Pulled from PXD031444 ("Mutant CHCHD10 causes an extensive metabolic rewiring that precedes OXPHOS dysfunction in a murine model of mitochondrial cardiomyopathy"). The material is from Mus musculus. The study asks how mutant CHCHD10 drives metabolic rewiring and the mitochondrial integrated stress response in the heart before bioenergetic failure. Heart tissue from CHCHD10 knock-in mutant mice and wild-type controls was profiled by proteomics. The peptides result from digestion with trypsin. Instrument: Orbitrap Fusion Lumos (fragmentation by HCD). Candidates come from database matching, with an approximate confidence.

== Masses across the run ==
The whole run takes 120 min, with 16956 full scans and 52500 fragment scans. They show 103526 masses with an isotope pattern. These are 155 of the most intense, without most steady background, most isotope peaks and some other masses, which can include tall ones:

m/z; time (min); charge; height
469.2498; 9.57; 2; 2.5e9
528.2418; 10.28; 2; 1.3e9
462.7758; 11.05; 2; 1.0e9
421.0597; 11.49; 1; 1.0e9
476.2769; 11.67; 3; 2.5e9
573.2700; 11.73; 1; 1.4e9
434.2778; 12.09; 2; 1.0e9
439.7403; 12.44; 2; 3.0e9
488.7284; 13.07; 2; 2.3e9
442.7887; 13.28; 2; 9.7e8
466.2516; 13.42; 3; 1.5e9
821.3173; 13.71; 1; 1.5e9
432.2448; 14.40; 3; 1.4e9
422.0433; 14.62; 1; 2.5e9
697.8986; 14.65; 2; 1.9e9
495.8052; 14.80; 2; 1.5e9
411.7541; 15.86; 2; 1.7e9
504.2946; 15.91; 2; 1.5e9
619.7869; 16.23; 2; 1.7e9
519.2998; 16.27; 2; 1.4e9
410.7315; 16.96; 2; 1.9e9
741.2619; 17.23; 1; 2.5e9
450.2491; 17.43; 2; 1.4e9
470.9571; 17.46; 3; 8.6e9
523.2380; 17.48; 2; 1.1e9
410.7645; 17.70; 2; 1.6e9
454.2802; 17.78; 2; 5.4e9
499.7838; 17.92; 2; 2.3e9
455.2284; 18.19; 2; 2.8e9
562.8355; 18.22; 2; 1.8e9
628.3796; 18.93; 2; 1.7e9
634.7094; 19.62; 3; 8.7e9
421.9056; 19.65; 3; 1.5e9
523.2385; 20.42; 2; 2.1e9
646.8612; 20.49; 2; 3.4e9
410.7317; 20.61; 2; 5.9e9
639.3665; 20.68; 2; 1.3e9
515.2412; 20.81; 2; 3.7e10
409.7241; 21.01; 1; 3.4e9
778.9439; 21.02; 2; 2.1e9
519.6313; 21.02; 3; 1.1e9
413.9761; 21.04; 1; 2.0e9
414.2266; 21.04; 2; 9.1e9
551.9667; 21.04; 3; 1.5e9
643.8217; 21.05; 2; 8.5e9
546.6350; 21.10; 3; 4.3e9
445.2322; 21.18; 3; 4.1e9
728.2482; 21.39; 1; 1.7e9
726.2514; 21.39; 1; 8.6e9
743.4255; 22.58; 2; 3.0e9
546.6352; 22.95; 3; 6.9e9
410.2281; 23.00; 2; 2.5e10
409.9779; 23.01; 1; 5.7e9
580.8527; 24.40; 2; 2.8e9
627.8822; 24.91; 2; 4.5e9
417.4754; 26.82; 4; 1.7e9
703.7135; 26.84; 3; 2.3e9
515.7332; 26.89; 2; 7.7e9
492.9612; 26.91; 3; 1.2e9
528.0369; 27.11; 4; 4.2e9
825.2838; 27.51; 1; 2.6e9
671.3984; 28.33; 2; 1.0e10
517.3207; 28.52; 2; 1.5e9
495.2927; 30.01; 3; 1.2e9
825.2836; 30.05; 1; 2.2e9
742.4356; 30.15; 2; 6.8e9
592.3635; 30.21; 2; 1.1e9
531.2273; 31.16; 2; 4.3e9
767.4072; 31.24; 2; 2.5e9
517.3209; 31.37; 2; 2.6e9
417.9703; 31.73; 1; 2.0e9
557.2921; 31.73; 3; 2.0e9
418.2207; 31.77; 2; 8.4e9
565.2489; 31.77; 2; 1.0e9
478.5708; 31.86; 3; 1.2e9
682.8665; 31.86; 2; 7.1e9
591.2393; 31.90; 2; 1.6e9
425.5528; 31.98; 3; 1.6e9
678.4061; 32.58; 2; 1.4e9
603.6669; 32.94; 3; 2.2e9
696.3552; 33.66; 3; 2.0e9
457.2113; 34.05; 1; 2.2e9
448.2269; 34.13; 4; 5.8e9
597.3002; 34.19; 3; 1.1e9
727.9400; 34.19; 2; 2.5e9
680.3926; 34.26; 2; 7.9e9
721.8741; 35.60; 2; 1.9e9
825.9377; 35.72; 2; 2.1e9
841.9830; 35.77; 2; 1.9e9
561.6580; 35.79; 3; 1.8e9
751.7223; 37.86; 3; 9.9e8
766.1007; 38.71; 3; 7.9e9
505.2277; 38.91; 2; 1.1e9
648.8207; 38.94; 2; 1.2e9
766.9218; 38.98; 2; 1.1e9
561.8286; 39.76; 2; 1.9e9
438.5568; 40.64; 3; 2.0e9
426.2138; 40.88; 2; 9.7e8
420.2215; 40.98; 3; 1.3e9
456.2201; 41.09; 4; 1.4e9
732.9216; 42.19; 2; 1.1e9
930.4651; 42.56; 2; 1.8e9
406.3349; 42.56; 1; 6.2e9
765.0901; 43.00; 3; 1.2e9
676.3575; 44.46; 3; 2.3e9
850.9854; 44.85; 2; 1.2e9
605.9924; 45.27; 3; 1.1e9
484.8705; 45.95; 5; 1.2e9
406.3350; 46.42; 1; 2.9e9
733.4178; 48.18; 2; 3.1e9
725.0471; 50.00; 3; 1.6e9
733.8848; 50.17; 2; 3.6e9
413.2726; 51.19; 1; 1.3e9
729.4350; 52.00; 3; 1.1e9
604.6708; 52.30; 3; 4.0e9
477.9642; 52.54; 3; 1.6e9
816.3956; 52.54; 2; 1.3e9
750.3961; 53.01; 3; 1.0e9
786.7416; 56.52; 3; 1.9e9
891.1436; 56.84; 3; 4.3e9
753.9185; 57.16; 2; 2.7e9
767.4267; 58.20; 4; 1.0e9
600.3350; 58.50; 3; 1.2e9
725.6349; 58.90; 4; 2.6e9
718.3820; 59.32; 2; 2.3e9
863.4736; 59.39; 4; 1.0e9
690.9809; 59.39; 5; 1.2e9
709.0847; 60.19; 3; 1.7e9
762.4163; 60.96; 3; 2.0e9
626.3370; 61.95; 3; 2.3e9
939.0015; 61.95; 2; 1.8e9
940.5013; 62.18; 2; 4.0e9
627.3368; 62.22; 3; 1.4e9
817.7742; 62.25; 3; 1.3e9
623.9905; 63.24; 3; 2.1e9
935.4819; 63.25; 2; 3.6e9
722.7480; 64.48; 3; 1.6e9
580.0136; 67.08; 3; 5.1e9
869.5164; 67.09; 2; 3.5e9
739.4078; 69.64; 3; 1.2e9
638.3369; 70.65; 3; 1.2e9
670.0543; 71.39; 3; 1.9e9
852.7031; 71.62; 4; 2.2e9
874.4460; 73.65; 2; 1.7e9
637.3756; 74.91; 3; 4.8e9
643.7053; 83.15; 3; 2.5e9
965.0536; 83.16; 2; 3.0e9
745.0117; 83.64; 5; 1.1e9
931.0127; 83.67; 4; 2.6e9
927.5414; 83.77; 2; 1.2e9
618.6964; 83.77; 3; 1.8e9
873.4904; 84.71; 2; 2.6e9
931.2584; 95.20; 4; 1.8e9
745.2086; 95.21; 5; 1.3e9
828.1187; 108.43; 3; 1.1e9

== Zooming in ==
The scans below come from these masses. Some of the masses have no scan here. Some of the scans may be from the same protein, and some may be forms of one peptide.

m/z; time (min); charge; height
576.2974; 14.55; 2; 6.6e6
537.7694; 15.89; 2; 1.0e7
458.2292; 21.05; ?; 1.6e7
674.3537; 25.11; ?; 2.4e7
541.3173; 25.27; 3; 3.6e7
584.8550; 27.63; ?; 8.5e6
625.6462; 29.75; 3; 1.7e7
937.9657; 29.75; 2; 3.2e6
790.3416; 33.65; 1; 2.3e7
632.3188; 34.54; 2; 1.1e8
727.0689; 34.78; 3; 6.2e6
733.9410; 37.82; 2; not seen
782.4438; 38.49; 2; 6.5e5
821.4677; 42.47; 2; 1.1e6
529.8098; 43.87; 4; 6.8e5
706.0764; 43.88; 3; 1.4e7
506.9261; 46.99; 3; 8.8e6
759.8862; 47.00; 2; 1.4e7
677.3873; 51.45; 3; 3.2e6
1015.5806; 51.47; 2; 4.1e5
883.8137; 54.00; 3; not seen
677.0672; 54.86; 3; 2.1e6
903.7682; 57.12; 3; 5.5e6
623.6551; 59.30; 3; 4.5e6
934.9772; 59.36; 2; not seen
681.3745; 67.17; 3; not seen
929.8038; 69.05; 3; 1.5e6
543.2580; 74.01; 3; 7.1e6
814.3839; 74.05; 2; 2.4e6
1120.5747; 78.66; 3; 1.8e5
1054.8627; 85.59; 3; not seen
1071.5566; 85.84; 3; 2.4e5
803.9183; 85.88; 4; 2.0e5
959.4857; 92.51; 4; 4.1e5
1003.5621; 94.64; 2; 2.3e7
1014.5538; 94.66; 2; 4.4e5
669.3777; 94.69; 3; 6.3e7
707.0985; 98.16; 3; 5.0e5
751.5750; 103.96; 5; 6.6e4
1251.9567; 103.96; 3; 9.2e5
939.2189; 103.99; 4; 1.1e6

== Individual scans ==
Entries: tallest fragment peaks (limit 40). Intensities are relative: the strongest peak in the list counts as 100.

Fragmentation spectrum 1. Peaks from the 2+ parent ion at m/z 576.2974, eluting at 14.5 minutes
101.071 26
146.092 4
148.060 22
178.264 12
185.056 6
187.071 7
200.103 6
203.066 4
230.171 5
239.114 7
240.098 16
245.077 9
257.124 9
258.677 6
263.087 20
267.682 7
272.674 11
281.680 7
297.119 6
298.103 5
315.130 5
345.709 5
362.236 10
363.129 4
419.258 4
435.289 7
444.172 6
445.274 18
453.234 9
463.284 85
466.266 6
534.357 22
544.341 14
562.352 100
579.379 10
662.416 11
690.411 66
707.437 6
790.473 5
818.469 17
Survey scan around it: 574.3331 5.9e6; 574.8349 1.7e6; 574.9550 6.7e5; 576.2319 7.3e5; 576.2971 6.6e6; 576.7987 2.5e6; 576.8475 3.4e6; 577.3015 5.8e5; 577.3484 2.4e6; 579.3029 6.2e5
Candidate sequences:
#1 [+304.2071]-GTVQQADE: 99%
From: Large ribosomal subunit protein uL6 (Rpl9, P51410)
Peak annotations: 101.071 imm. Q; 148.060 y1; 187.071 int AD; 200.103 int QA; 245.077 y2-H2O; 257.124 int QQ; 263.087 y2; 315.130 int QAD; 362.236 b1; 435.289 a2; 444.172 y4-H2O; 445.274 b2-H2O; 463.284 b2; 534.357 a3; 544.341 b3-H2O; 562.352 b3; 662.416 a4; 690.411 b4; 790.473 a5; 818.469 b5

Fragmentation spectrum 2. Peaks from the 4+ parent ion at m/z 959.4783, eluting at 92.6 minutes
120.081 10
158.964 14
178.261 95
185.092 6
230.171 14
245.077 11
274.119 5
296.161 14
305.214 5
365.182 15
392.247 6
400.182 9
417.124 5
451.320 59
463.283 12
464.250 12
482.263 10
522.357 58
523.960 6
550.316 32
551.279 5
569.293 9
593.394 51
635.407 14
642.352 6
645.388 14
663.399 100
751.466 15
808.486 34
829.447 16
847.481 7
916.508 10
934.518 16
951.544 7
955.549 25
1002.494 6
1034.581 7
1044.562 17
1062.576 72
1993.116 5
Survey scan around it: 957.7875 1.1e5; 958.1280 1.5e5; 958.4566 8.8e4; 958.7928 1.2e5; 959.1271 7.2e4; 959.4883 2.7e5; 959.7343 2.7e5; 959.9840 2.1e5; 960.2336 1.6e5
Candidate sequences:
#1 [+304.2071]-SASLPSSQPPTSVSLFGDEDEEDSLFGSAAAK[+304.2071]: 90%
From: WASH complex subunit 2 (Washc2, Q6PGL7)
Peak annotations: 120.081 imm. F; 185.092 int PS; 245.077 int DE; 296.161 int PPT; 305.214 whole tag; 392.247 b1; 400.182 int PSSQ; 417.124 int GDED; 451.320 y1; 463.283 b2; 482.263 int PPTSV; 522.357 y2; 550.316 b3; 569.293 int PPTSVS; 593.394 y3; 635.407 a4; 645.388 b4-H2O; 663.399 b4; 751.466 y5; 808.486 y6; 847.481 b6; 916.508 b7-H2O; 934.518 b7; 955.549 y7; 1034.581 a8; 1044.562 b8-H2O; 1062.576 b8

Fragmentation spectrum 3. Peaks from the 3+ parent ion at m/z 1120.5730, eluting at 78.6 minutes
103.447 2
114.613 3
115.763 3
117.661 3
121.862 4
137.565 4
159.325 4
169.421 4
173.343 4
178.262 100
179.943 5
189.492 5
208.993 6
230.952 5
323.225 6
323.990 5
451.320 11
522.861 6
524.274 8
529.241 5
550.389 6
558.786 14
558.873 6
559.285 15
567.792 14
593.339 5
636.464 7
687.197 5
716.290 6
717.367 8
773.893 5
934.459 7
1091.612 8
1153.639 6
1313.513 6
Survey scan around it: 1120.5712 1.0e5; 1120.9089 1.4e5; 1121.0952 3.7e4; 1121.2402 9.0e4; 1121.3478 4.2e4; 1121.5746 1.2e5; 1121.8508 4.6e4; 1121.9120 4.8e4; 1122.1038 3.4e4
Candidate sequences:
#1 [+304.2071]-AYHEQ[+0.9840]LSVAEITNAC[+57.0215]FEPANQMVK[+304.2071]: 80%
From: Tubulin alpha-1B chain (Tuba1b, P05213) (or a close relative), if the peptide is right
Peak annotations: 451.320 y1; 524.274 b6(2+); 550.389 y2; 558.786 b7-H2O(2+); 559.285 b7-H2O(2+) M+1; 567.792 b7(2+); 717.367 b10(2+); 934.459 b5; 1091.612 y7

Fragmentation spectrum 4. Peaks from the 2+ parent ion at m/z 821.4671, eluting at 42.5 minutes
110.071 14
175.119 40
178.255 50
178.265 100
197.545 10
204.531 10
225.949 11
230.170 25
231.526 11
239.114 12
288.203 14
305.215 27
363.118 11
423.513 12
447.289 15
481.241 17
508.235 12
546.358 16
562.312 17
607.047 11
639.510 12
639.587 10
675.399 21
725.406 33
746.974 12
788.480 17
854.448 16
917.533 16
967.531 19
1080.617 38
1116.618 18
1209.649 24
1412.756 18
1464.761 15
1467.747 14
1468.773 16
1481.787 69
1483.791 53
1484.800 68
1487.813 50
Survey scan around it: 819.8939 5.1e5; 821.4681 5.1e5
Candidate sequences:
#1 [+304.2071]-QELLEAQTHIR: 99%
From: Dehydrogenase/reductase SDR family member 11 (Dhrs11, Q3U0B3)
Peak annotations: 110.071 imm. H; 175.119 y1; 288.203 y2; 305.215 whole tag; 562.312 b2; 675.399 b3; 725.406 y6; 788.480 b4; 854.448 y7; 917.533 b5; 967.531 y8; 1080.617 y9; 1116.618 b7; 1209.649 y10

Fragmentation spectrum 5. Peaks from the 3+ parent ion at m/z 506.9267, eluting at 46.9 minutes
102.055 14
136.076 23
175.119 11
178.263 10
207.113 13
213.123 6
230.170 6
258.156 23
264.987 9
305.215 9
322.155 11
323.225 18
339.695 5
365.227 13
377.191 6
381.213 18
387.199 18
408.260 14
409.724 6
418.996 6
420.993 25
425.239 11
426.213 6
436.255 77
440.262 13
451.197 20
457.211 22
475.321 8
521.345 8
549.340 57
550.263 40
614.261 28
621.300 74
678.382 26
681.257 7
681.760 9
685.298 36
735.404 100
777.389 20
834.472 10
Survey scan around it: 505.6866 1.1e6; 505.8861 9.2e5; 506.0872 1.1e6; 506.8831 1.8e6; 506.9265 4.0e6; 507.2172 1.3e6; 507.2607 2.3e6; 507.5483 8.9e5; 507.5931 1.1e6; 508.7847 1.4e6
Candidate sequences:
#1 [+304.2071]-MIEGVAYEM[+15.9949]R: 99%
From: Myosin-binding protein C, cardiac-type (Mybpc3, O70468)
Peak annotations: 102.055 imm. E; 136.076 imm. Y; 175.119 y1; 258.156 y2-CH4SO; 305.215 whole tag; 322.155 y2; 387.199 y3-CH4SO; 408.260 a1; 436.255 b1; 451.197 y3; 521.345 a2; 549.340 b2; 550.263 y4-CH4SO; 614.261 y4; 621.300 y5-CH4SO; 678.382 b3; 685.298 y5; 735.404 b4; 777.389 y7-CH4SO; 834.472 b5

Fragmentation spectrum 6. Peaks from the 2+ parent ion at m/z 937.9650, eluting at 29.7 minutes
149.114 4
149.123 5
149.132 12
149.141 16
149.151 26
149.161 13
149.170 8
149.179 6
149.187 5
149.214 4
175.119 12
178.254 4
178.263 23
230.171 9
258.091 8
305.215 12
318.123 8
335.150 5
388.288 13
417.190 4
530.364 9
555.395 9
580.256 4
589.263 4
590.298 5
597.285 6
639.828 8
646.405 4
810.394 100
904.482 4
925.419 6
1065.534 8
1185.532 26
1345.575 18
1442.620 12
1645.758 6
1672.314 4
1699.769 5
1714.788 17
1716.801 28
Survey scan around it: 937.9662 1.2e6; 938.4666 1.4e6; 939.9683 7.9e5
Candidate sequences:
#1 [+304.2071]-KPC[+57.0215]PYDGGVYVC[+57.0215]R: 70%
#2 K[+304.2071]PC[+57.0215]PYDGGVYVC[+57.0215]R: 30%
From: Myosin-binding protein C, cardiac-type (Mybpc3, O70468)
Peak annotations (top candidate): 175.119 y1; 258.091 int PC[+57.0215]; 305.215 whole tag; 318.123 y2-NH3; 335.150 y2; 417.190 y3-NH3; 530.364 b2; 580.256 y4-NH3; 589.263 int PYDGGV; 590.298 b8(2+); 597.285 y4; 639.828 b9(2+); 810.394 y7; 925.419 y8; 1065.534 b6; 1185.532 y10; 1345.575 y11; 1442.620 y12

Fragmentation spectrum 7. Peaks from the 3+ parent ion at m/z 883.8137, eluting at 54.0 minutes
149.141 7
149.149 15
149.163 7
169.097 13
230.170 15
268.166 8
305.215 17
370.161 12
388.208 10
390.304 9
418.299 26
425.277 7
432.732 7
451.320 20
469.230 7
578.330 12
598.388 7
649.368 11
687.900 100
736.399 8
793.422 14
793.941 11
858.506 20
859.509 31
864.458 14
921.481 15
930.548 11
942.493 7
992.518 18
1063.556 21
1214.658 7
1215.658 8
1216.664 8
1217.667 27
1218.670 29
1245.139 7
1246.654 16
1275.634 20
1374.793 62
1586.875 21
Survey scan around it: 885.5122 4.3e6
Candidate sequences:
#1 [+304.2071]-LC[+57.0215]ASGAGAAPDPAVEEIREK[+304.2071]: 99%
From: Cytosolic Fe-S cluster assembly factor NUBP1 (Nubp1, Q9R060)
Peak annotations: 169.097 int AP; 268.166 int PAV; 305.215 whole tag; 390.304 a1; 418.299 b1; 425.277 y4(2+); 451.320 y1; 578.330 b2; 649.368 b3; 687.900 y9(2+); 736.399 b4; 793.422 b5; 793.941 y11(2+); 864.458 b6; 921.481 b7; 992.518 b8; 1063.556 b9; 1275.634 b11; 1374.793 y9; 1586.875 y11

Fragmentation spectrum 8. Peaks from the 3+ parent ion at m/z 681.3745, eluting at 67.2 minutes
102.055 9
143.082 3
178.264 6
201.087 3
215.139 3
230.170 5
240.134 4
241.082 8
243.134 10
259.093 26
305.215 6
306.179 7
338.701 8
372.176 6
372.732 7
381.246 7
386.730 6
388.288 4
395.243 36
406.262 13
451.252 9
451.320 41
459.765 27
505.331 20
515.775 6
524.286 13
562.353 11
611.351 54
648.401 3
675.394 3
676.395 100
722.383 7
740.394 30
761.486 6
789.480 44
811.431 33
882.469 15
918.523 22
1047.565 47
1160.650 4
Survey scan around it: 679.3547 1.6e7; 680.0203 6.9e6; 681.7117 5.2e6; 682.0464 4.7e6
Candidate sequences:
#1 [+304.2071]-TVGNIEELAAEC[+57.0215]K[+304.2071]: 99%
From: Dehydrogenase/reductase SDR family member 11 (Dhrs11, Q3U0B3)
Peak annotations: 102.055 imm. E; 143.082 int AA; 201.087 int AE; 215.139 int IE-CO; 241.082 int EE-H2O; 243.134 int IE; 259.093 int EE; 305.215 whole tag; 306.179 y2(2+); 372.176 int IEE; 406.262 b1; 451.320 y1; 505.331 b2; 562.353 b3; 611.351 y2; 648.401 a4; 676.395 b4; 722.383 y3-H2O; 740.394 y3; 761.486 a5; 789.480 b5; 811.431 y4; 882.469 y5; 918.523 b6; 1047.565 b7; 1160.650 b8

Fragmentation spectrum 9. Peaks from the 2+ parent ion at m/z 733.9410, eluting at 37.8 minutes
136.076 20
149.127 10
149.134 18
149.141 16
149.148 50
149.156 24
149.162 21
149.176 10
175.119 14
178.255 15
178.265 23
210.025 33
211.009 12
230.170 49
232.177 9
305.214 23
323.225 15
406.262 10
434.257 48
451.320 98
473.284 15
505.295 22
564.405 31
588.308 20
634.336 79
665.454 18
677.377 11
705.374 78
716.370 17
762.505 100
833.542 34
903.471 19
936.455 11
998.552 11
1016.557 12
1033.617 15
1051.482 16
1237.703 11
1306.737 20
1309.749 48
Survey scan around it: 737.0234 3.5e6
Candidate sequences:
#1 [+304.2071]-EAEAPTLK[+304.2071]: 99%
From: Apoptotic chromatin condensation inducer in the nucleus (Acin1, Q9JIX8)
Peak annotations: 305.214 whole tag; 406.262 a1; 434.257 b1; 451.320 y1; 473.284 y6-NH3(2+); 505.295 b2; 564.405 y2; 634.336 b3; 665.454 y3; 677.377 a4; 705.374 b4; 762.505 y4; 833.542 y5; 903.471 b6; 998.552 b7-H2O; 1016.557 b7; 1033.617 y7

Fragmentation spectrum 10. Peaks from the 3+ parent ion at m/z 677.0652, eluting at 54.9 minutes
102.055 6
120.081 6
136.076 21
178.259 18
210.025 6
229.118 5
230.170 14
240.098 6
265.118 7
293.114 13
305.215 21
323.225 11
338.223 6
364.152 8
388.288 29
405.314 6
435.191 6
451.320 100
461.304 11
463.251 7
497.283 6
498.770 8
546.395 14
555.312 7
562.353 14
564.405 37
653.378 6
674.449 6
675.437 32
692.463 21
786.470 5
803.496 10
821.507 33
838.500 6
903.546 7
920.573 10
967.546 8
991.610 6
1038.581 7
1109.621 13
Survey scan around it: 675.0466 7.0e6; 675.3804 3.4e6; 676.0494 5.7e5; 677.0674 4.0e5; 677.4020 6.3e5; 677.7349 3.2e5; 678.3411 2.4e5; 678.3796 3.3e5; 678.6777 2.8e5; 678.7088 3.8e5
Candidate sequences:
#1 LK[+304.2071]EYEAAVEQLK[+304.2071]: 99%
From: ATPase family AAA domain-containing protein 3A (Atad3a, Q925I1)
Peak annotations: 102.055 imm. E; 136.076 imm. Y; 229.118 int VE; 265.118 int EY-CO; 293.114 int EY; 305.215 whole tag; 338.223 b3(2+); 364.152 int YEA; 435.191 int YEAA; 451.320 y1; 546.395 b2; 555.312 b7(2+); 562.353 int K[+304.2071]E; 564.405 y2; 674.449 y3-H2O; 675.437 b3; 692.463 y3; 803.496 y4-H2O; 821.507 y4; 838.500 b4; 903.546 y5-NH3; 920.573 y5; 967.546 b5; 991.610 y6; 1038.581 b6; 1109.621 b7

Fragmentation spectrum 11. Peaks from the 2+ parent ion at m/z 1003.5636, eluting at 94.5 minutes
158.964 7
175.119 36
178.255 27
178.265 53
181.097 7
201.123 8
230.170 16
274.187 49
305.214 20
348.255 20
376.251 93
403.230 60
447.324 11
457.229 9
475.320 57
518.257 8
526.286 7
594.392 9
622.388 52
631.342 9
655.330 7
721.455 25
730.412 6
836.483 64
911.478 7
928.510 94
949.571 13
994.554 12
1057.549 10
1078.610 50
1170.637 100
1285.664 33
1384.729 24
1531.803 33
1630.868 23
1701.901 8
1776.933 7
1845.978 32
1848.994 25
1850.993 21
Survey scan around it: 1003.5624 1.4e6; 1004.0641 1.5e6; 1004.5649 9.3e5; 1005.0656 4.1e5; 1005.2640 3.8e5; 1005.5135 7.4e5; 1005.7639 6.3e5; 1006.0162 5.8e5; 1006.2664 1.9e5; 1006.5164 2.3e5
Candidate sequences:
#1 [+304.2071]-AVFVDLEPTVIDEVR: 99%
From: Tubulin alpha-1B chain (Tuba1b, P05213) (or a close relative)
Peak annotations: 175.119 y1; 201.123 int TV; 274.187 y2; 305.214 whole tag; 348.255 a1; 376.251 b1; 403.230 y3; 447.324 a2; 457.229 int VDLE; 475.320 b2; 518.257 y4; 526.286 int PTVID; 594.392 a3; 622.388 b3; 631.342 y5; 655.330 int PTVIDE; 721.455 b4; 730.412 y6; 836.483 b5; 911.478 y8-NH3; 928.510 y8; 949.571 b6; 994.554 prec-H2O(2+); 1057.549 y9; 1078.610 b7; 1170.637 y10; 1285.664 y11; 1384.729 y12; 1531.803 y13; 1630.868 y14

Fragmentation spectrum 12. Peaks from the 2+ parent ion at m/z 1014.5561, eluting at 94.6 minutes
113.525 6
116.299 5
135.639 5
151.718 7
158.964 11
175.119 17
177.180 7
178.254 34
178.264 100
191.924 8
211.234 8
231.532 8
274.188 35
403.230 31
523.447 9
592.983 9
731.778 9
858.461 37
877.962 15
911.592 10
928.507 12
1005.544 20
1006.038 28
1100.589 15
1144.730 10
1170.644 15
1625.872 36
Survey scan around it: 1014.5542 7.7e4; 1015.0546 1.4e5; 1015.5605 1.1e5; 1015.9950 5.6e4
Candidate sequences:
#1 [+304.2071]-AVFVDLEPTVIDEVR and a sodium ion in place of a proton (+21.982 Da), position not fixed by the fragments: 40%
From: Tubulin alpha-1B chain (Tuba1b, P05213) (or a close relative), if the peptide is right
Peak annotations: 175.119 y1; 274.188 y2; 403.230 y3; 858.461 b5; 928.507 y8; 1005.544 prec-H2O(2+); 1006.038 prec-NH3(2+); 1100.589 b7; 1170.644 y10; 1625.872 b12

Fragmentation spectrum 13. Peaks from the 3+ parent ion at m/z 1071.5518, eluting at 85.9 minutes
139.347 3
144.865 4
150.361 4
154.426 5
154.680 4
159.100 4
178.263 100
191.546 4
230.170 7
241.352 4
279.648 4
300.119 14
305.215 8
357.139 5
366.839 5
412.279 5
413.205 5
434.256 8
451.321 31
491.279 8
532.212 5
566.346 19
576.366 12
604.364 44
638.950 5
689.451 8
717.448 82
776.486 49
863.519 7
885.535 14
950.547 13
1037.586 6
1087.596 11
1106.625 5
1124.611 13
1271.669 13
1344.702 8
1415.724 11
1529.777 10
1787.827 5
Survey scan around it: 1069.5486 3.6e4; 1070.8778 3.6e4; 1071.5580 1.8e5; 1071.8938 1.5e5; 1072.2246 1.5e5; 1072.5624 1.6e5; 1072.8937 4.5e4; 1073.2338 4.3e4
Candidate sequences:
#1 [+304.2071]-EGLLPASDQEAGGPSDIFSSSSPLDK[+304.2071]: 99%
From: WASH complex subunit 2 (Washc2, Q6PGL7)
Peak annotations: 300.119 int PSD; 305.215 whole tag; 357.139 int GPSD; 413.205 int PSDI; 434.256 b1; 451.321 y1; 491.279 b2; 566.346 y2; 576.366 a3; 604.364 b3; 689.451 a4; 717.448 b4; 776.486 y4; 863.519 y5; 885.535 b6; 950.547 y6; 1037.586 y7; 1087.596 b8; 1124.611 y8; 1271.669 y9; 1344.702 b10; 1415.724 b11; 1529.777 b13

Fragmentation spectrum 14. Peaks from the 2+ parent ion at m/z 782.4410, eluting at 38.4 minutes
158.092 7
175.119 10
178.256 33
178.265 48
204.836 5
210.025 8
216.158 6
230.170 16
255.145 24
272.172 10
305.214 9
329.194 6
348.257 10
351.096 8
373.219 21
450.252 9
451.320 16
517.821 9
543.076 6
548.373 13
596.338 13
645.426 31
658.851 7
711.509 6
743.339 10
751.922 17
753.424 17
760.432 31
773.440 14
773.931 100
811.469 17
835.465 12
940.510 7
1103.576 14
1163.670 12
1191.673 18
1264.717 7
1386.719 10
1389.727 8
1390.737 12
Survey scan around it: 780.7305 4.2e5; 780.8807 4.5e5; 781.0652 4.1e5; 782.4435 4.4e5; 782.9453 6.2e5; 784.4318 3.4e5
Candidate sequences:
#1 [+304.2071]-RYEVPLETPR: 90%
From: Lysosomal alpha-glucosidase (Gaa, P70699)
Peak annotations: 158.092 y1-NH3; 175.119 y1; 255.145 y2-NH3; 272.172 y2; 305.214 whole tag; 373.219 y3; 596.338 b7(2+); 753.424 b3; 773.440 prec-H2O(2+); 773.931 prec-NH3(2+); 811.469 y7; 835.465 b4-NH3; 940.510 y8; 1103.576 y9; 1163.670 a7; 1191.673 b7

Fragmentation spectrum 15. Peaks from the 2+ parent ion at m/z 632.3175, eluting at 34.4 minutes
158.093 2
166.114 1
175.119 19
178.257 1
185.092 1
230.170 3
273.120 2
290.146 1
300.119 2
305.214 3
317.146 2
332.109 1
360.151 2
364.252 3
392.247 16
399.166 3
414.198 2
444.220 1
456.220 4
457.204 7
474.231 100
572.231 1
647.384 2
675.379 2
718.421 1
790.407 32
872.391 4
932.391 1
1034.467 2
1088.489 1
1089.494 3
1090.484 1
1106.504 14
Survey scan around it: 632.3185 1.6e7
Candidate sequences:
#1 [+304.2071]-SPWDPSDR: 99%
From: Natriuretic peptides A (Nppa, P05125)
Peak annotations: 158.093 y1-NH3; 175.119 y1; 185.092 int PS; 273.120 y2-NH3; 290.146 y2; 300.119 int DPS; 305.214 whole tag; 360.151 y3-NH3; 364.252 a1; 392.247 b1; 399.166 int PWD; 456.220 y4-H2O; 457.204 y4-NH3; 474.231 y4; 572.231 y5-NH3; 647.384 a3; 675.379 b3; 790.407 b4; 872.391 y7

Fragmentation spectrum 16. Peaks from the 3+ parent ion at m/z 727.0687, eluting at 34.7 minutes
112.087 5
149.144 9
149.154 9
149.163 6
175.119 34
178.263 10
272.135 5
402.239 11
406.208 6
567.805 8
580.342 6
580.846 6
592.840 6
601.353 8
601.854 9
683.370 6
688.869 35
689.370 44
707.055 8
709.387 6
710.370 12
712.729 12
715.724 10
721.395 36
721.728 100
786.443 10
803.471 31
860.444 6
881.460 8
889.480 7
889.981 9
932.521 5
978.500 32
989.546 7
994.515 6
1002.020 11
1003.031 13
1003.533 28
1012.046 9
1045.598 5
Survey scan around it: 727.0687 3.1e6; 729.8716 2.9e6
Candidate sequences:
#1 [+304.2071]-RNLDIERPTYTNLNR: 90%
From: Tubulin alpha-1B chain (Tuba1b, P05213) (or a close relative)
Peak annotations: 112.087 imm. R-NH3; 175.119 y1; 272.135 y2-NH3; 567.805 y9(2+); 592.840 b7-NH3(2+); 601.353 b7(2+); 601.854 b7(2+) M+1; 688.869 y11(2+); 689.370 y11(2+) M+1; 721.395 prec-NH3(3+); 786.443 b4-NH3; 803.471 b4; 889.480 b12(2+); 889.981 b12(2+) M+1; 978.500 y8; 1045.598 b6

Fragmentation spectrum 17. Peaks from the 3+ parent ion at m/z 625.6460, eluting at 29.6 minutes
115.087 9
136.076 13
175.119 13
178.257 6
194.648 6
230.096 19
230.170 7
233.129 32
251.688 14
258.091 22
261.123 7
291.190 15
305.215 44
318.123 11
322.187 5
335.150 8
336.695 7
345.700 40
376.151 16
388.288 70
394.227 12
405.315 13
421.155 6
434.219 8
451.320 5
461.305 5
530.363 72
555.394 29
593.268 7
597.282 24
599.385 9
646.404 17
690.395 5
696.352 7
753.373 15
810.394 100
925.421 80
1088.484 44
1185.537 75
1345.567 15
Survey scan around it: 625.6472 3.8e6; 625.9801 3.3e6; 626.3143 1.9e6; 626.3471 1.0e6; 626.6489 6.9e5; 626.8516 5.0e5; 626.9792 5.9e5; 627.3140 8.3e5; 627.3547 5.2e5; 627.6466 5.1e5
Candidate sequences:
#1 K[+304.2071]PC[+57.0215]PYDGGVYVC[+57.0215]R: 80%
#2 [+304.2071]-KPC[+57.0215]PYDGGVYVC[+57.0215]R: 20%
From: Myosin-binding protein C, cardiac-type (Mybpc3, O70468)
Peak annotations (top candidate): 136.076 imm. Y; 175.119 y1; 230.096 int PC[+57.0215]-CO; 233.129 int PY-CO; 258.091 int PC[+57.0215]; 261.123 int PY; 305.215 whole tag; 318.123 y2-NH3; 335.150 y2; 336.695 b3-H2O(2+); 345.700 b3(2+); 376.151 int PYD; 394.227 b4(2+); 405.315 a1; 421.155 int C[+57.0215]PY; 434.219 y3; 530.363 b2; 593.268 y10(2+); 597.282 y4; 690.395 b3; 696.352 y5; 753.373 y6; 810.394 y7; 925.421 y8; 1088.484 y9; 1185.537 y10; 1345.567 y11

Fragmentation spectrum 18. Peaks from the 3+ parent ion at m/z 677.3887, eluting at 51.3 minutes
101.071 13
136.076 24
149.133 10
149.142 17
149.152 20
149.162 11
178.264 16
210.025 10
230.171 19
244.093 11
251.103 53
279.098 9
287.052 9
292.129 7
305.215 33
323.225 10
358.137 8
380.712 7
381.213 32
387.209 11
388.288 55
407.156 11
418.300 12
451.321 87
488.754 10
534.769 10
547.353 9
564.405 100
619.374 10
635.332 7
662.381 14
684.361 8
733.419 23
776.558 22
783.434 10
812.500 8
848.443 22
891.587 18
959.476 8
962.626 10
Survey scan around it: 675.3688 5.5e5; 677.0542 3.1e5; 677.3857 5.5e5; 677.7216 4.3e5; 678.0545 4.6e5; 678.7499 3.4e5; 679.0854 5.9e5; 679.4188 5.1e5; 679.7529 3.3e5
Candidate sequences:
#1 DYQDNK[+304.2071]ADVILK[+304.2071]: 99%
From: Eukaryotic translation initiation factor 1A, X-chromosomal (Eif1ax, Q8BMJ3) (or a close relative)
Peak annotations: 101.071 imm. Q; 136.076 imm. Y; 244.093 int QD; 251.103 a2; 279.098 b2; 292.129 int YQ; 305.215 whole tag; 358.137 int QDN; 407.156 b3; 451.321 y1; 534.769 b6(2+); 547.353 int NK[+304.2071]; 564.405 y2; 619.374 int K[+304.2071]AD; 662.381 int DNK[+304.2071]; 733.419 int DNK[+304.2071]A; 776.558 y4; 812.500 y9(2+); 891.587 y5; 962.626 y6

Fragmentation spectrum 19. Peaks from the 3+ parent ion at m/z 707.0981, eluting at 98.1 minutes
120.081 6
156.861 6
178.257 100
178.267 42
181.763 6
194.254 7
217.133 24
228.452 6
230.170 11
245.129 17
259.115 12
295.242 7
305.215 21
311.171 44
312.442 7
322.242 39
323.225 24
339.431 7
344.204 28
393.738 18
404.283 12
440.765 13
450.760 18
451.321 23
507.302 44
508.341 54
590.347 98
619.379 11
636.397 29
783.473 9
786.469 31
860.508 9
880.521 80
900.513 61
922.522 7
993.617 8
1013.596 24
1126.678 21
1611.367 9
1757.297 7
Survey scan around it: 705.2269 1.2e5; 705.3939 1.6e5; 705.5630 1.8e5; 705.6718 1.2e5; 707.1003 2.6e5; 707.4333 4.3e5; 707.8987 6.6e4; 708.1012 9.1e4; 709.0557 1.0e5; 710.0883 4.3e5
Candidate sequences:
#1 [+304.2071]-VGEPVNLLIPFQGK[+304.2071]: 99%
From: Myosin-binding protein C, cardiac-type (Mybpc3, O70468)
Peak annotations: 120.081 imm. F; 217.133 int PF-CO; 245.129 int PF; 305.215 whole tag; 311.171 int PVN; 404.283 b1; 440.765 y5(2+); 451.321 y1; 508.341 y2; 590.347 b3; 619.379 y3-NH3; 636.397 y3; 783.473 y4; 786.469 b5; 880.521 y5; 900.513 b6; 1013.596 b7; 1126.678 b8

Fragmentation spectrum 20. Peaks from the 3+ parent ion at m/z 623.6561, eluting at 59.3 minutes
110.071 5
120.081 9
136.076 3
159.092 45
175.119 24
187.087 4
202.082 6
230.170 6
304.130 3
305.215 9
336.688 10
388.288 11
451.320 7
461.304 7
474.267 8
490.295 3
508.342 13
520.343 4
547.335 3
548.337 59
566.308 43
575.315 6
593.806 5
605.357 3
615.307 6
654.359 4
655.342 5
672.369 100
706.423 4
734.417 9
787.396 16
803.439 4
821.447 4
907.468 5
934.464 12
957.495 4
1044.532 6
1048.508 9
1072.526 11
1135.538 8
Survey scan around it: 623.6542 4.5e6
Candidate sequences:
#1 DK[+304.2071]WSNFDPTGLER: 99%
From: ATPase family AAA domain-containing protein 3A (Atad3a, Q925I1)
Peak annotations: 120.081 imm. F; 159.092 imm. W; 175.119 y1; 202.082 int SN; 305.215 whole tag; 336.688 y6(2+); 474.267 y4; 520.343 a2; 548.337 b2; 575.315 y5; 654.359 y6-H2O; 655.342 y6-NH3; 672.369 y6; 706.423 a3; 734.417 b3; 787.396 y7; 803.439 b4-H2O; 821.447 b4; 934.464 y8; 1048.508 y9; 1135.538 y10

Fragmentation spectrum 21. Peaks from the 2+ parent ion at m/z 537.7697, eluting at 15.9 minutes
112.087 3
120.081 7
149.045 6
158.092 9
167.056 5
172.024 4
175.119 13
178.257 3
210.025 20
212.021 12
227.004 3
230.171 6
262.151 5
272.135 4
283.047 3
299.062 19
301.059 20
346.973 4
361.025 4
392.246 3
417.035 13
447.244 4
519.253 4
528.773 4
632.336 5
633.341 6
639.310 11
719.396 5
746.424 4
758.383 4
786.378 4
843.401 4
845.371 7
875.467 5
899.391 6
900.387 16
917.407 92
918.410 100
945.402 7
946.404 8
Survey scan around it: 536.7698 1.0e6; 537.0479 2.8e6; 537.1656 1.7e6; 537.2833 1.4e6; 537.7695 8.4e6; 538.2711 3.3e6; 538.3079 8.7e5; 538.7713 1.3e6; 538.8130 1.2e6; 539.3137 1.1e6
Candidate sequences:
#1 [+304.2071]-SSC[+57.0215]FGGR: 90%
From: Natriuretic peptides A (Nppa, P05125)
Peak annotations: 112.087 imm. R-NH3; 120.081 imm. F; 158.092 y1-NH3; 175.119 y1; 272.135 y3-NH3; 392.246 b1; 639.310 b3; 758.383 a4; 786.378 b4; 843.401 b5

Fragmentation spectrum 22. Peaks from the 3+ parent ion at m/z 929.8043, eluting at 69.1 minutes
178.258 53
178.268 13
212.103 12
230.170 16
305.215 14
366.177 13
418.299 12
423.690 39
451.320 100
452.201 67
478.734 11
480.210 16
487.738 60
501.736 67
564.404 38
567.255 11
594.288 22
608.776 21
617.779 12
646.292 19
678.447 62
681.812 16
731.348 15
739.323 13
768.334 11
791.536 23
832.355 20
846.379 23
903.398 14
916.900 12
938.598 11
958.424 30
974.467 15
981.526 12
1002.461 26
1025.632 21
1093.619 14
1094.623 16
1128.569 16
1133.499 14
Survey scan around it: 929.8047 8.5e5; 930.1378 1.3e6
Candidate sequences:
#1 [+304.2071]-C[+57.0215]EHDGVMTGAN[+0.9840]GEVSFINIK[+304.2071]: 98%
From: Eukaryotic translation initiation factor 3 subunit D (Eif3d, O70194)
Peak annotations: 305.215 whole tag; 366.177 b3(2+); 423.690 b4(2+); 451.320 y1; 452.201 b5(2+); 501.736 b6(2+); 564.404 y2; 567.255 b7(2+); 594.288 b2; 608.776 b8-H2O(2+); 617.779 b8(2+); 646.292 b9(2+); 678.447 y3; 681.812 b10(2+); 731.348 b3; 739.323 b11(2+); 791.536 y4; 832.355 b13(2+); 846.379 b4; 903.398 b5; 938.598 y5; 974.467 a6; 1002.461 b6; 1025.632 y6; 1133.499 b7

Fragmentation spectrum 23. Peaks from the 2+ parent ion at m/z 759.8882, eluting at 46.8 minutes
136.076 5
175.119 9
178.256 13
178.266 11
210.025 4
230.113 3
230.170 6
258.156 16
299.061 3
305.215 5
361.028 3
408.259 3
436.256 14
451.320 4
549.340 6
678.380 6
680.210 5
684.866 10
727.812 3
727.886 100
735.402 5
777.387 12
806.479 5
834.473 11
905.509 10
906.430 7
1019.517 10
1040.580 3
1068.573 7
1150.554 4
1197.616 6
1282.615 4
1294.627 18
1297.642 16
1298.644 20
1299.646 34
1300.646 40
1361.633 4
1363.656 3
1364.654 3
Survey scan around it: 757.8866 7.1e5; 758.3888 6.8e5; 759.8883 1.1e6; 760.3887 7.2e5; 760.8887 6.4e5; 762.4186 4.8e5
Same neutral mass as scan 5, in a different charge state and at about the same time. Recurring here: that scan's b1, b2, b3, b4, b5 and y1.
Candidate sequences:
#1 [+304.2071]-MIEGVAYEM[+15.9949]R: 99%
From: Myosin-binding protein C, cardiac-type (Mybpc3, O70468)
Peak annotations: 136.076 imm. Y; 175.119 y1; 258.156 y2-CH4SO; 305.215 whole tag; 408.259 a1; 436.256 b1; 549.340 b2; 678.380 b3; 727.886 prec-CH4SO(2+); 735.402 b4; 777.387 y7-CH4SO; 806.479 a5; 834.473 b5; 905.509 b6; 906.430 y8-CH4SO; 1019.517 y9-CH4SO; 1040.580 a7; 1068.573 b7; 1197.616 b8

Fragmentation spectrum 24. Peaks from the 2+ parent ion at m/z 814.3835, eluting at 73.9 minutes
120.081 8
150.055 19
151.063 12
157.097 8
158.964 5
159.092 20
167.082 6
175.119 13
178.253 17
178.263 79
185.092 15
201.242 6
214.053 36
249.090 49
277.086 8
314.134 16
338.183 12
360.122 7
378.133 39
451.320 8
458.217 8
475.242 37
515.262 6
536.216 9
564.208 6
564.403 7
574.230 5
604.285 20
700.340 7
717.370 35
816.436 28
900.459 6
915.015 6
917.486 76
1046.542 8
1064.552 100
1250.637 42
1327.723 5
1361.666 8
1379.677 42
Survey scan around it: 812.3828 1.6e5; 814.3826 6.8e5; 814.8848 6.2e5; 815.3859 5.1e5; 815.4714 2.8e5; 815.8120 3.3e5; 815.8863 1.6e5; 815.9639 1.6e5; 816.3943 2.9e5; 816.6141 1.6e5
Candidate sequences:
#1 TM[+15.9949]EWFTVLEHYR: 99%
From: Myosin-binding protein C, cardiac-type (Mybpc3, O70468)
Peak annotations: 120.081 imm. F; 159.092 imm. W; 175.119 y1; 185.092 b2-CH4SO; 249.090 b2; 277.086 int M[+15.9949]E; 314.134 b3-CH4SO; 338.183 y2; 360.122 b3-H2O; 378.133 b3; 458.217 y3-NH3; 475.242 y3; 536.216 a4; 564.208 b4; 604.285 y4; 700.340 y5-NH3; 717.370 y5; 816.436 y6; 900.459 y7-NH3; 917.486 y7; 1046.542 y8-H2O; 1064.552 y8; 1250.637 y9; 1361.666 y10-H2O; 1379.677 y10

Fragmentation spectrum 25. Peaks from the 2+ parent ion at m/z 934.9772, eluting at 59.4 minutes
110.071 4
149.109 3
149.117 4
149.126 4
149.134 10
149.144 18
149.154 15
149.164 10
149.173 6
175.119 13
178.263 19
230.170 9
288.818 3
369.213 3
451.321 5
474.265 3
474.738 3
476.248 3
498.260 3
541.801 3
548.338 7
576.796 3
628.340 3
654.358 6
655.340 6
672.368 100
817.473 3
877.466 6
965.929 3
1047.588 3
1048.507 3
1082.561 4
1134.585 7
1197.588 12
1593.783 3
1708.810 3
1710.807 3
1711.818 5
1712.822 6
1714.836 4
Same neutral mass as scan 20, in a different charge state and at about the same time. The peaks in common include that scan's b2, y1, y4, y6 and y9.
Candidate sequences:
#1 DK[+304.2071]WSNFDPTGLER: 99%
From: ATPase family AAA domain-containing protein 3A (Atad3a, Q925I1)
Peak annotations: 175.119 y1; 369.213 int PTGL; 474.265 y4; 498.260 int PTGLE; 548.338 b2; 654.358 y6-H2O; 655.340 y6-NH3; 672.368 y6; 877.466 y12(2+); 1048.507 y9; 1082.561 b6; 1197.588 b7

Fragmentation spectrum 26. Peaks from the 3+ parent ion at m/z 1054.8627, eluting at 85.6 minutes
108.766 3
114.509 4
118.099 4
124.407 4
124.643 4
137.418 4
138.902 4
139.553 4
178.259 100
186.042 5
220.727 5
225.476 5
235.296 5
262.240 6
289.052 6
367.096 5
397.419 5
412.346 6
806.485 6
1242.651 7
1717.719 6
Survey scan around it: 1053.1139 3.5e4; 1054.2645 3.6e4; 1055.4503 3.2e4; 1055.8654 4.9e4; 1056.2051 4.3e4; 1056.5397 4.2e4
Candidate sequences: unidentified

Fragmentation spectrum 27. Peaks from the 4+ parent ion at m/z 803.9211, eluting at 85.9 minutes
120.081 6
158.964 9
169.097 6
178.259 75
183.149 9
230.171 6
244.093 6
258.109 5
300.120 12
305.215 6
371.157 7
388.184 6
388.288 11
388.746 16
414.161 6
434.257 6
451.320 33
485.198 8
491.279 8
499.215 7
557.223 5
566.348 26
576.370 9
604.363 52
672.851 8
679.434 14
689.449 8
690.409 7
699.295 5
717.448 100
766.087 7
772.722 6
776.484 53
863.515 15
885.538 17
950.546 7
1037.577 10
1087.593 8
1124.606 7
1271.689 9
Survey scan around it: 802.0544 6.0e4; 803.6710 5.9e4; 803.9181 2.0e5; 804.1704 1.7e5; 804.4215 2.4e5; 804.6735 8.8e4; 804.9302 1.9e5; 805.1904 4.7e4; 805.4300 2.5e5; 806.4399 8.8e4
Same neutral mass as scan 13, in a different charge state and at about the same time. The peaks in common include that scan's y1, y2, y4, y5, y6, y7, y8 and y9.
Candidate sequences:
#1 [+304.2071]-EGLLPASDQEAGGPSDIFSSSSPLDK[+304.2071]: 99%
From: WASH complex subunit 2 (Washc2, Q6PGL7)
Peak annotations: 120.081 imm. F; 169.097 int PA; 244.093 int DQ; 258.109 int QE; 300.120 int PSD; 305.215 whole tag; 371.157 int PASD; 388.746 y4(2+); 434.257 b1; 451.320 y1; 491.279 b2; 499.215 int PASDQ; 566.348 y2; 576.370 a3; 604.363 b3; 679.434 y3; 689.449 a4; 717.448 b4; 776.484 y4; 863.515 y5; 885.538 b6; 950.546 y6; 1037.577 y7; 1087.593 b8; 1124.606 y8; 1271.689 y9

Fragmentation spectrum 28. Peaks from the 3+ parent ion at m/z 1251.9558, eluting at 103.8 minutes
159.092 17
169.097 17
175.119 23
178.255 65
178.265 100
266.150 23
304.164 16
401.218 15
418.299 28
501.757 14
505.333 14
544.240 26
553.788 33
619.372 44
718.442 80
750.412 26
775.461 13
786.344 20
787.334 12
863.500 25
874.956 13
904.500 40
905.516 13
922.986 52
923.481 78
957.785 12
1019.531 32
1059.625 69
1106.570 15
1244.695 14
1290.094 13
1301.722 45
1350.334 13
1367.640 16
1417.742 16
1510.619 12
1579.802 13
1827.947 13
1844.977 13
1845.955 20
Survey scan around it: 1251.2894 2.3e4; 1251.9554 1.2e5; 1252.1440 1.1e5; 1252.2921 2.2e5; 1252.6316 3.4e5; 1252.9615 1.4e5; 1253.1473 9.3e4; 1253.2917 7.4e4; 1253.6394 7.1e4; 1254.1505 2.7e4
Candidate sequences:
#1 [+304.2071]-ISNVGEDSC[+57.0215]TVQWEPPAYDGGQPVLGYILER: 99%
From: Myosin-binding protein C, cardiac-type (Mybpc3, O70468)
Peak annotations: 159.092 imm. W; 169.097 int PA; 175.119 y1; 266.150 int PPA; 304.164 y2; 418.299 b1; 505.333 b2; 544.240 int PPAYD; 619.372 b3; 718.442 b4; 750.412 y6; 775.461 b5; 863.500 y7; 904.500 b6; 922.986 y17(2+); 923.481 y17(2+) M+1; 1019.531 b7; 1059.625 y9; 1106.570 b8; 1244.695 y11; 1301.722 y12; 1367.640 b10; 1579.802 y14; 1827.947 y17-NH3; 1844.977 y17

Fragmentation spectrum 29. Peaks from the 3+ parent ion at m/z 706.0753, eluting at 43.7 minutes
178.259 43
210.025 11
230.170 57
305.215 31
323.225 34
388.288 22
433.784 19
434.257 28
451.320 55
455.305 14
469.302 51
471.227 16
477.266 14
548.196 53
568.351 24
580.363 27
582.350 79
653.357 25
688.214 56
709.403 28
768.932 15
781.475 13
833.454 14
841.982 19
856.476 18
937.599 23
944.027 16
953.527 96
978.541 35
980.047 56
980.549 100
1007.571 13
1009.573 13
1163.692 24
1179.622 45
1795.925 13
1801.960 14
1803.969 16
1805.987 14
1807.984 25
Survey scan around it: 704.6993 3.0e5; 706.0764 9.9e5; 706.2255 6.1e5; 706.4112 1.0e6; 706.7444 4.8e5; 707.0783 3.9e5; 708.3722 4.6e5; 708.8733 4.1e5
Candidate sequences:
#1 [+304.2071]-EK[+304.2071]APEPFEEK[+304.2071]: 99%
From: Large ribosomal subunit protein uL2m (Mrpl2, Q9D773)
Peak annotations: 305.215 whole tag; 433.784 b2(2+); 434.257 b1; 451.320 y1; 469.302 b3(2+); 471.227 int PEPF; 477.266 y5(2+); 580.363 y2; 582.350 b5(2+); 709.403 y3; 768.932 b8(2+); 833.454 b9(2+); 841.982 y9(2+); 856.476 y4; 937.599 b3; 953.527 y5; 1163.692 b5; 1179.622 y7

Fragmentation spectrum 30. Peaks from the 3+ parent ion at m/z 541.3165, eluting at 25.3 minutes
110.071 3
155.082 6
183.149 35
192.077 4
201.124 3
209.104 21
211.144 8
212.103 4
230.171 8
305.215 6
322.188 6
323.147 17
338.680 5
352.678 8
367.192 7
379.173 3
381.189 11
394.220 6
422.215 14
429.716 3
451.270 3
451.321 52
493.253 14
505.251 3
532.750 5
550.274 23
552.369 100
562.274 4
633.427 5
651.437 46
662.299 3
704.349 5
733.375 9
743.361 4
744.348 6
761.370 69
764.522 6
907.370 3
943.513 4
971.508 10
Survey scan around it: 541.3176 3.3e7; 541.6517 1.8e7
Candidate sequences:
#1 AHNVAGPGGPIVTK[+304.2071]: 99%
From: Myosin-binding protein C, cardiac-type (Mybpc3, O70468)
Peak annotations: 110.071 imm. H; 155.082 int GP; 183.149 int PI-CO; 201.124 int VT; 209.104 b2; 211.144 int PI; 212.103 int GPG; 305.215 whole tag; 323.147 b3; 352.678 b8(2+); 381.189 b9(2+); 394.220 a4; 422.215 b4; 429.716 b10(2+); 451.321 y1; 493.253 b5; 550.274 b6; 552.369 y2; 633.427 y3-H2O; 651.437 y3; 704.349 b8; 733.375 a9; 743.361 b9-H2O; 744.348 b9-NH3; 761.370 b9; 764.522 y4; 943.513 a11; 971.508 b11

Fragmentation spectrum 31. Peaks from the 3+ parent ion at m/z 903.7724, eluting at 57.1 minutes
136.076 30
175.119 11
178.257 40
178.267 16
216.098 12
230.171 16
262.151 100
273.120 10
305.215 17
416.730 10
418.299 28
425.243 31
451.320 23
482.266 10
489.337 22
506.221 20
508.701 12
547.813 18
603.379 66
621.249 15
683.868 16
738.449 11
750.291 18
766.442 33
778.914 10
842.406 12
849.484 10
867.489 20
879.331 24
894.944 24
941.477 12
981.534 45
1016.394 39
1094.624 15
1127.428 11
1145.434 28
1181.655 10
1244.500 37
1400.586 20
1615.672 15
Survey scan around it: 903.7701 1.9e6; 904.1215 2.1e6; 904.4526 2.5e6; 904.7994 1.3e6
Candidate sequences:
#1 [+304.2071]-LANYTNLSQGVVEHEEDEDSR: 99%
From: Solute carrier family 12 member 7 (Slc12a7, Q9WVL3)
Peak annotations: 136.076 imm. Y; 175.119 y1; 216.098 int TN; 262.151 y2; 273.120 int SQG; 305.215 whole tag; 418.299 b1; 489.337 b2; 506.221 y4; 508.701 y8(2+); 603.379 b3; 621.249 y5; 738.449 a4; 750.291 y6; 766.442 b4; 849.484 b5-H2O; 867.489 b5; 879.331 y7; 981.534 b6; 1016.394 y8; 1094.624 b7; 1127.428 y9-H2O; 1145.434 y9; 1181.655 b8; 1244.500 y10; 1400.586 y12; 1615.672 y14

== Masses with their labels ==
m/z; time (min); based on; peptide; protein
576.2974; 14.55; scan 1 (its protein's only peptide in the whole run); [+304.2071]-GTVQQADE; Rpl9 (rests on one peptide)
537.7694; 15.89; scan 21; [+304.2071]-SSC[+57.0215]FGGR; Nppa
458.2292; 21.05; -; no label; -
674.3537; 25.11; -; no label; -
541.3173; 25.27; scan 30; AHNVAGPGGPIVTK[+304.2071]; Mybpc3
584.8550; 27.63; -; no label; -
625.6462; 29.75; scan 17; K[+304.2071]PC[+57.0215]PYDGGVYVC[+57.0215]R (site uncertain); Mybpc3
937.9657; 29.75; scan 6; [+304.2071]-KPC[+57.0215]PYDGGVYVC[+57.0215]R (site uncertain); Mybpc3
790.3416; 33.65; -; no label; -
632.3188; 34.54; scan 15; [+304.2071]-SPWDPSDR; Nppa
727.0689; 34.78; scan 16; [+304.2071]-RNLDIERPTYTNLNR; Tuba1b (or a close relative)
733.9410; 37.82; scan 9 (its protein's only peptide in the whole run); [+304.2071]-EAEAPTLK[+304.2071]; Acin1 (rests on one peptide)
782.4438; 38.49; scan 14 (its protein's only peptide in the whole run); [+304.2071]-RYEVPLETPR; Gaa (rests on one peptide)
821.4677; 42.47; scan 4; [+304.2071]-QELLEAQTHIR; Dhrs11
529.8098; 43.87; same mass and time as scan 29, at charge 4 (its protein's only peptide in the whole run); [+304.2071]-EK[+304.2071]APEPFEEK[+304.2071]; Mrpl2 (rests on one peptide)
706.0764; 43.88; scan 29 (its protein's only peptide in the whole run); [+304.2071]-EK[+304.2071]APEPFEEK[+304.2071]; Mrpl2 (rests on one peptide)
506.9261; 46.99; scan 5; [+304.2071]-MIEGVAYEM[+15.9949]R; Mybpc3
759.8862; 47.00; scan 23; [+304.2071]-MIEGVAYEM[+15.9949]R; Mybpc3
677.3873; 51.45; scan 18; DYQDNK[+304.2071]ADVILK[+304.2071]; Eif1ax (or a close relative)
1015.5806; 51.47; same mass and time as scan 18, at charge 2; DYQDNK[+304.2071]ADVILK[+304.2071]; Eif1ax (or a close relative)
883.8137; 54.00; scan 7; [+304.2071]-LC[+57.0215]ASGAGAAPDPAVEEIREK[+304.2071]; Nubp1
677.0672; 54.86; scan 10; LK[+304.2071]EYEAAVEQLK[+304.2071]; Atad3a
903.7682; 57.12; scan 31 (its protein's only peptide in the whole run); [+304.2071]-LANYTNLSQGVVEHEEDEDSR; Slc12a7 (rests on one peptide)
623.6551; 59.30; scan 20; DK[+304.2071]WSNFDPTGLER; Atad3a
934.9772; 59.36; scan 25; DK[+304.2071]WSNFDPTGLER; Atad3a
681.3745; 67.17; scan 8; [+304.2071]-TVGNIEELAAEC[+57.0215]K[+304.2071]; Dhrs11
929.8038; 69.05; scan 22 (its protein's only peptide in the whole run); [+304.2071]-C[+57.0215]EHDGVMTGAN[+0.9840]GEVSFINIK[+304.2071]; Eif3d (rests on one peptide)
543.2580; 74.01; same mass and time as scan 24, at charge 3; TM[+15.9949]EWFTVLEHYR; Mybpc3
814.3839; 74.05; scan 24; TM[+15.9949]EWFTVLEHYR; Mybpc3
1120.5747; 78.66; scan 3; [+304.2071]-AYHEQ[+0.9840]LSVAEITNAC[+57.0215]FEPANQMVK[+304.2071] (uncertain); Tuba1b (or a close relative), if the peptide is right
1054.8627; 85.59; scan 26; no label; -
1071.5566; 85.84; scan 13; [+304.2071]-EGLLPASDQEAGGPSDIFSSSSPLDK[+304.2071]; Washc2
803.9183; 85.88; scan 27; [+304.2071]-EGLLPASDQEAGGPSDIFSSSSPLDK[+304.2071]; Washc2
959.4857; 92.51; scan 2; [+304.2071]-SASLPSSQPPTSVSLFGDEDEEDSLFGSAAAK[+304.2071]; Washc2
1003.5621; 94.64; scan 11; [+304.2071]-AVFVDLEPTVIDEVR; Tuba1b (or a close relative)
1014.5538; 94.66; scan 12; [+304.2071]-AVFVDLEPTVIDEVR with a sodium ion in place of a proton (+21.982 Da) (unlocalised) (only a guess); Tuba1b (or a close relative), if the peptide is right
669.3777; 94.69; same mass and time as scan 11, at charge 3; [+304.2071]-AVFVDLEPTVIDEVR; Tuba1b (or a close relative)
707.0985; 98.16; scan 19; [+304.2071]-VGEPVNLLIPFQGK[+304.2071]; Mybpc3
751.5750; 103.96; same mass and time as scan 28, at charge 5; [+304.2071]-ISNVGEDSC[+57.0215]TVQWEPPAYDGGQPVLGYILER; Mybpc3
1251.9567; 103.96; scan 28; [+304.2071]-ISNVGEDSC[+57.0215]TVQWEPPAYDGGQPVLGYILER; Mybpc3
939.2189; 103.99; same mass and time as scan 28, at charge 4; [+304.2071]-ISNVGEDSC[+57.0215]TVQWEPPAYDGGQPVLGYILER; Mybpc3

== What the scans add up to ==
- Scans 2, 13 and 27: 2 peptides of WASH complex subunit 2 (Washc2, Q6PGL7). These scans cover residues 552-583 and 762-787 of its 1334 residues.
- Scans 4 and 8: 2 peptides of Dehydrogenase/reductase SDR family member 11 (Dhrs11, Q3U0B3). These scans cover residues 44-56 and 182-192 of its 260 residues.
- Scans 5, 6, 17, 19, 23, 24, 28 and 30: 6 peptides of Myosin-binding protein C, cardiac-type (Mybpc3, O70468). These scans cover residues 776-806, 832-841, 942-955, 983-996, 1105-1116 and 1238-1250 of its 1270 residues.
- Scans 10, 20 and 25: 2 peptides of ATPase family AAA domain-containing protein 3A (Atad3a, Q925I1). These scans cover residues 44-56 and 92-103 of its 591 residues.
- Scans 11 and 16: 2 peptides of Tubulin alpha-1B chain (Tuba1b, P05213). These scans cover residues 65-79 and 215-229 of its 451 residues. Each could also come from a close relative. Scans 3 and 12 may belong here too.
- Scans 15 and 21: 2 peptides of Natriuretic peptides A (Nppa, P05125). These scans cover residues 99-106 and 127-133 of its 152 residues.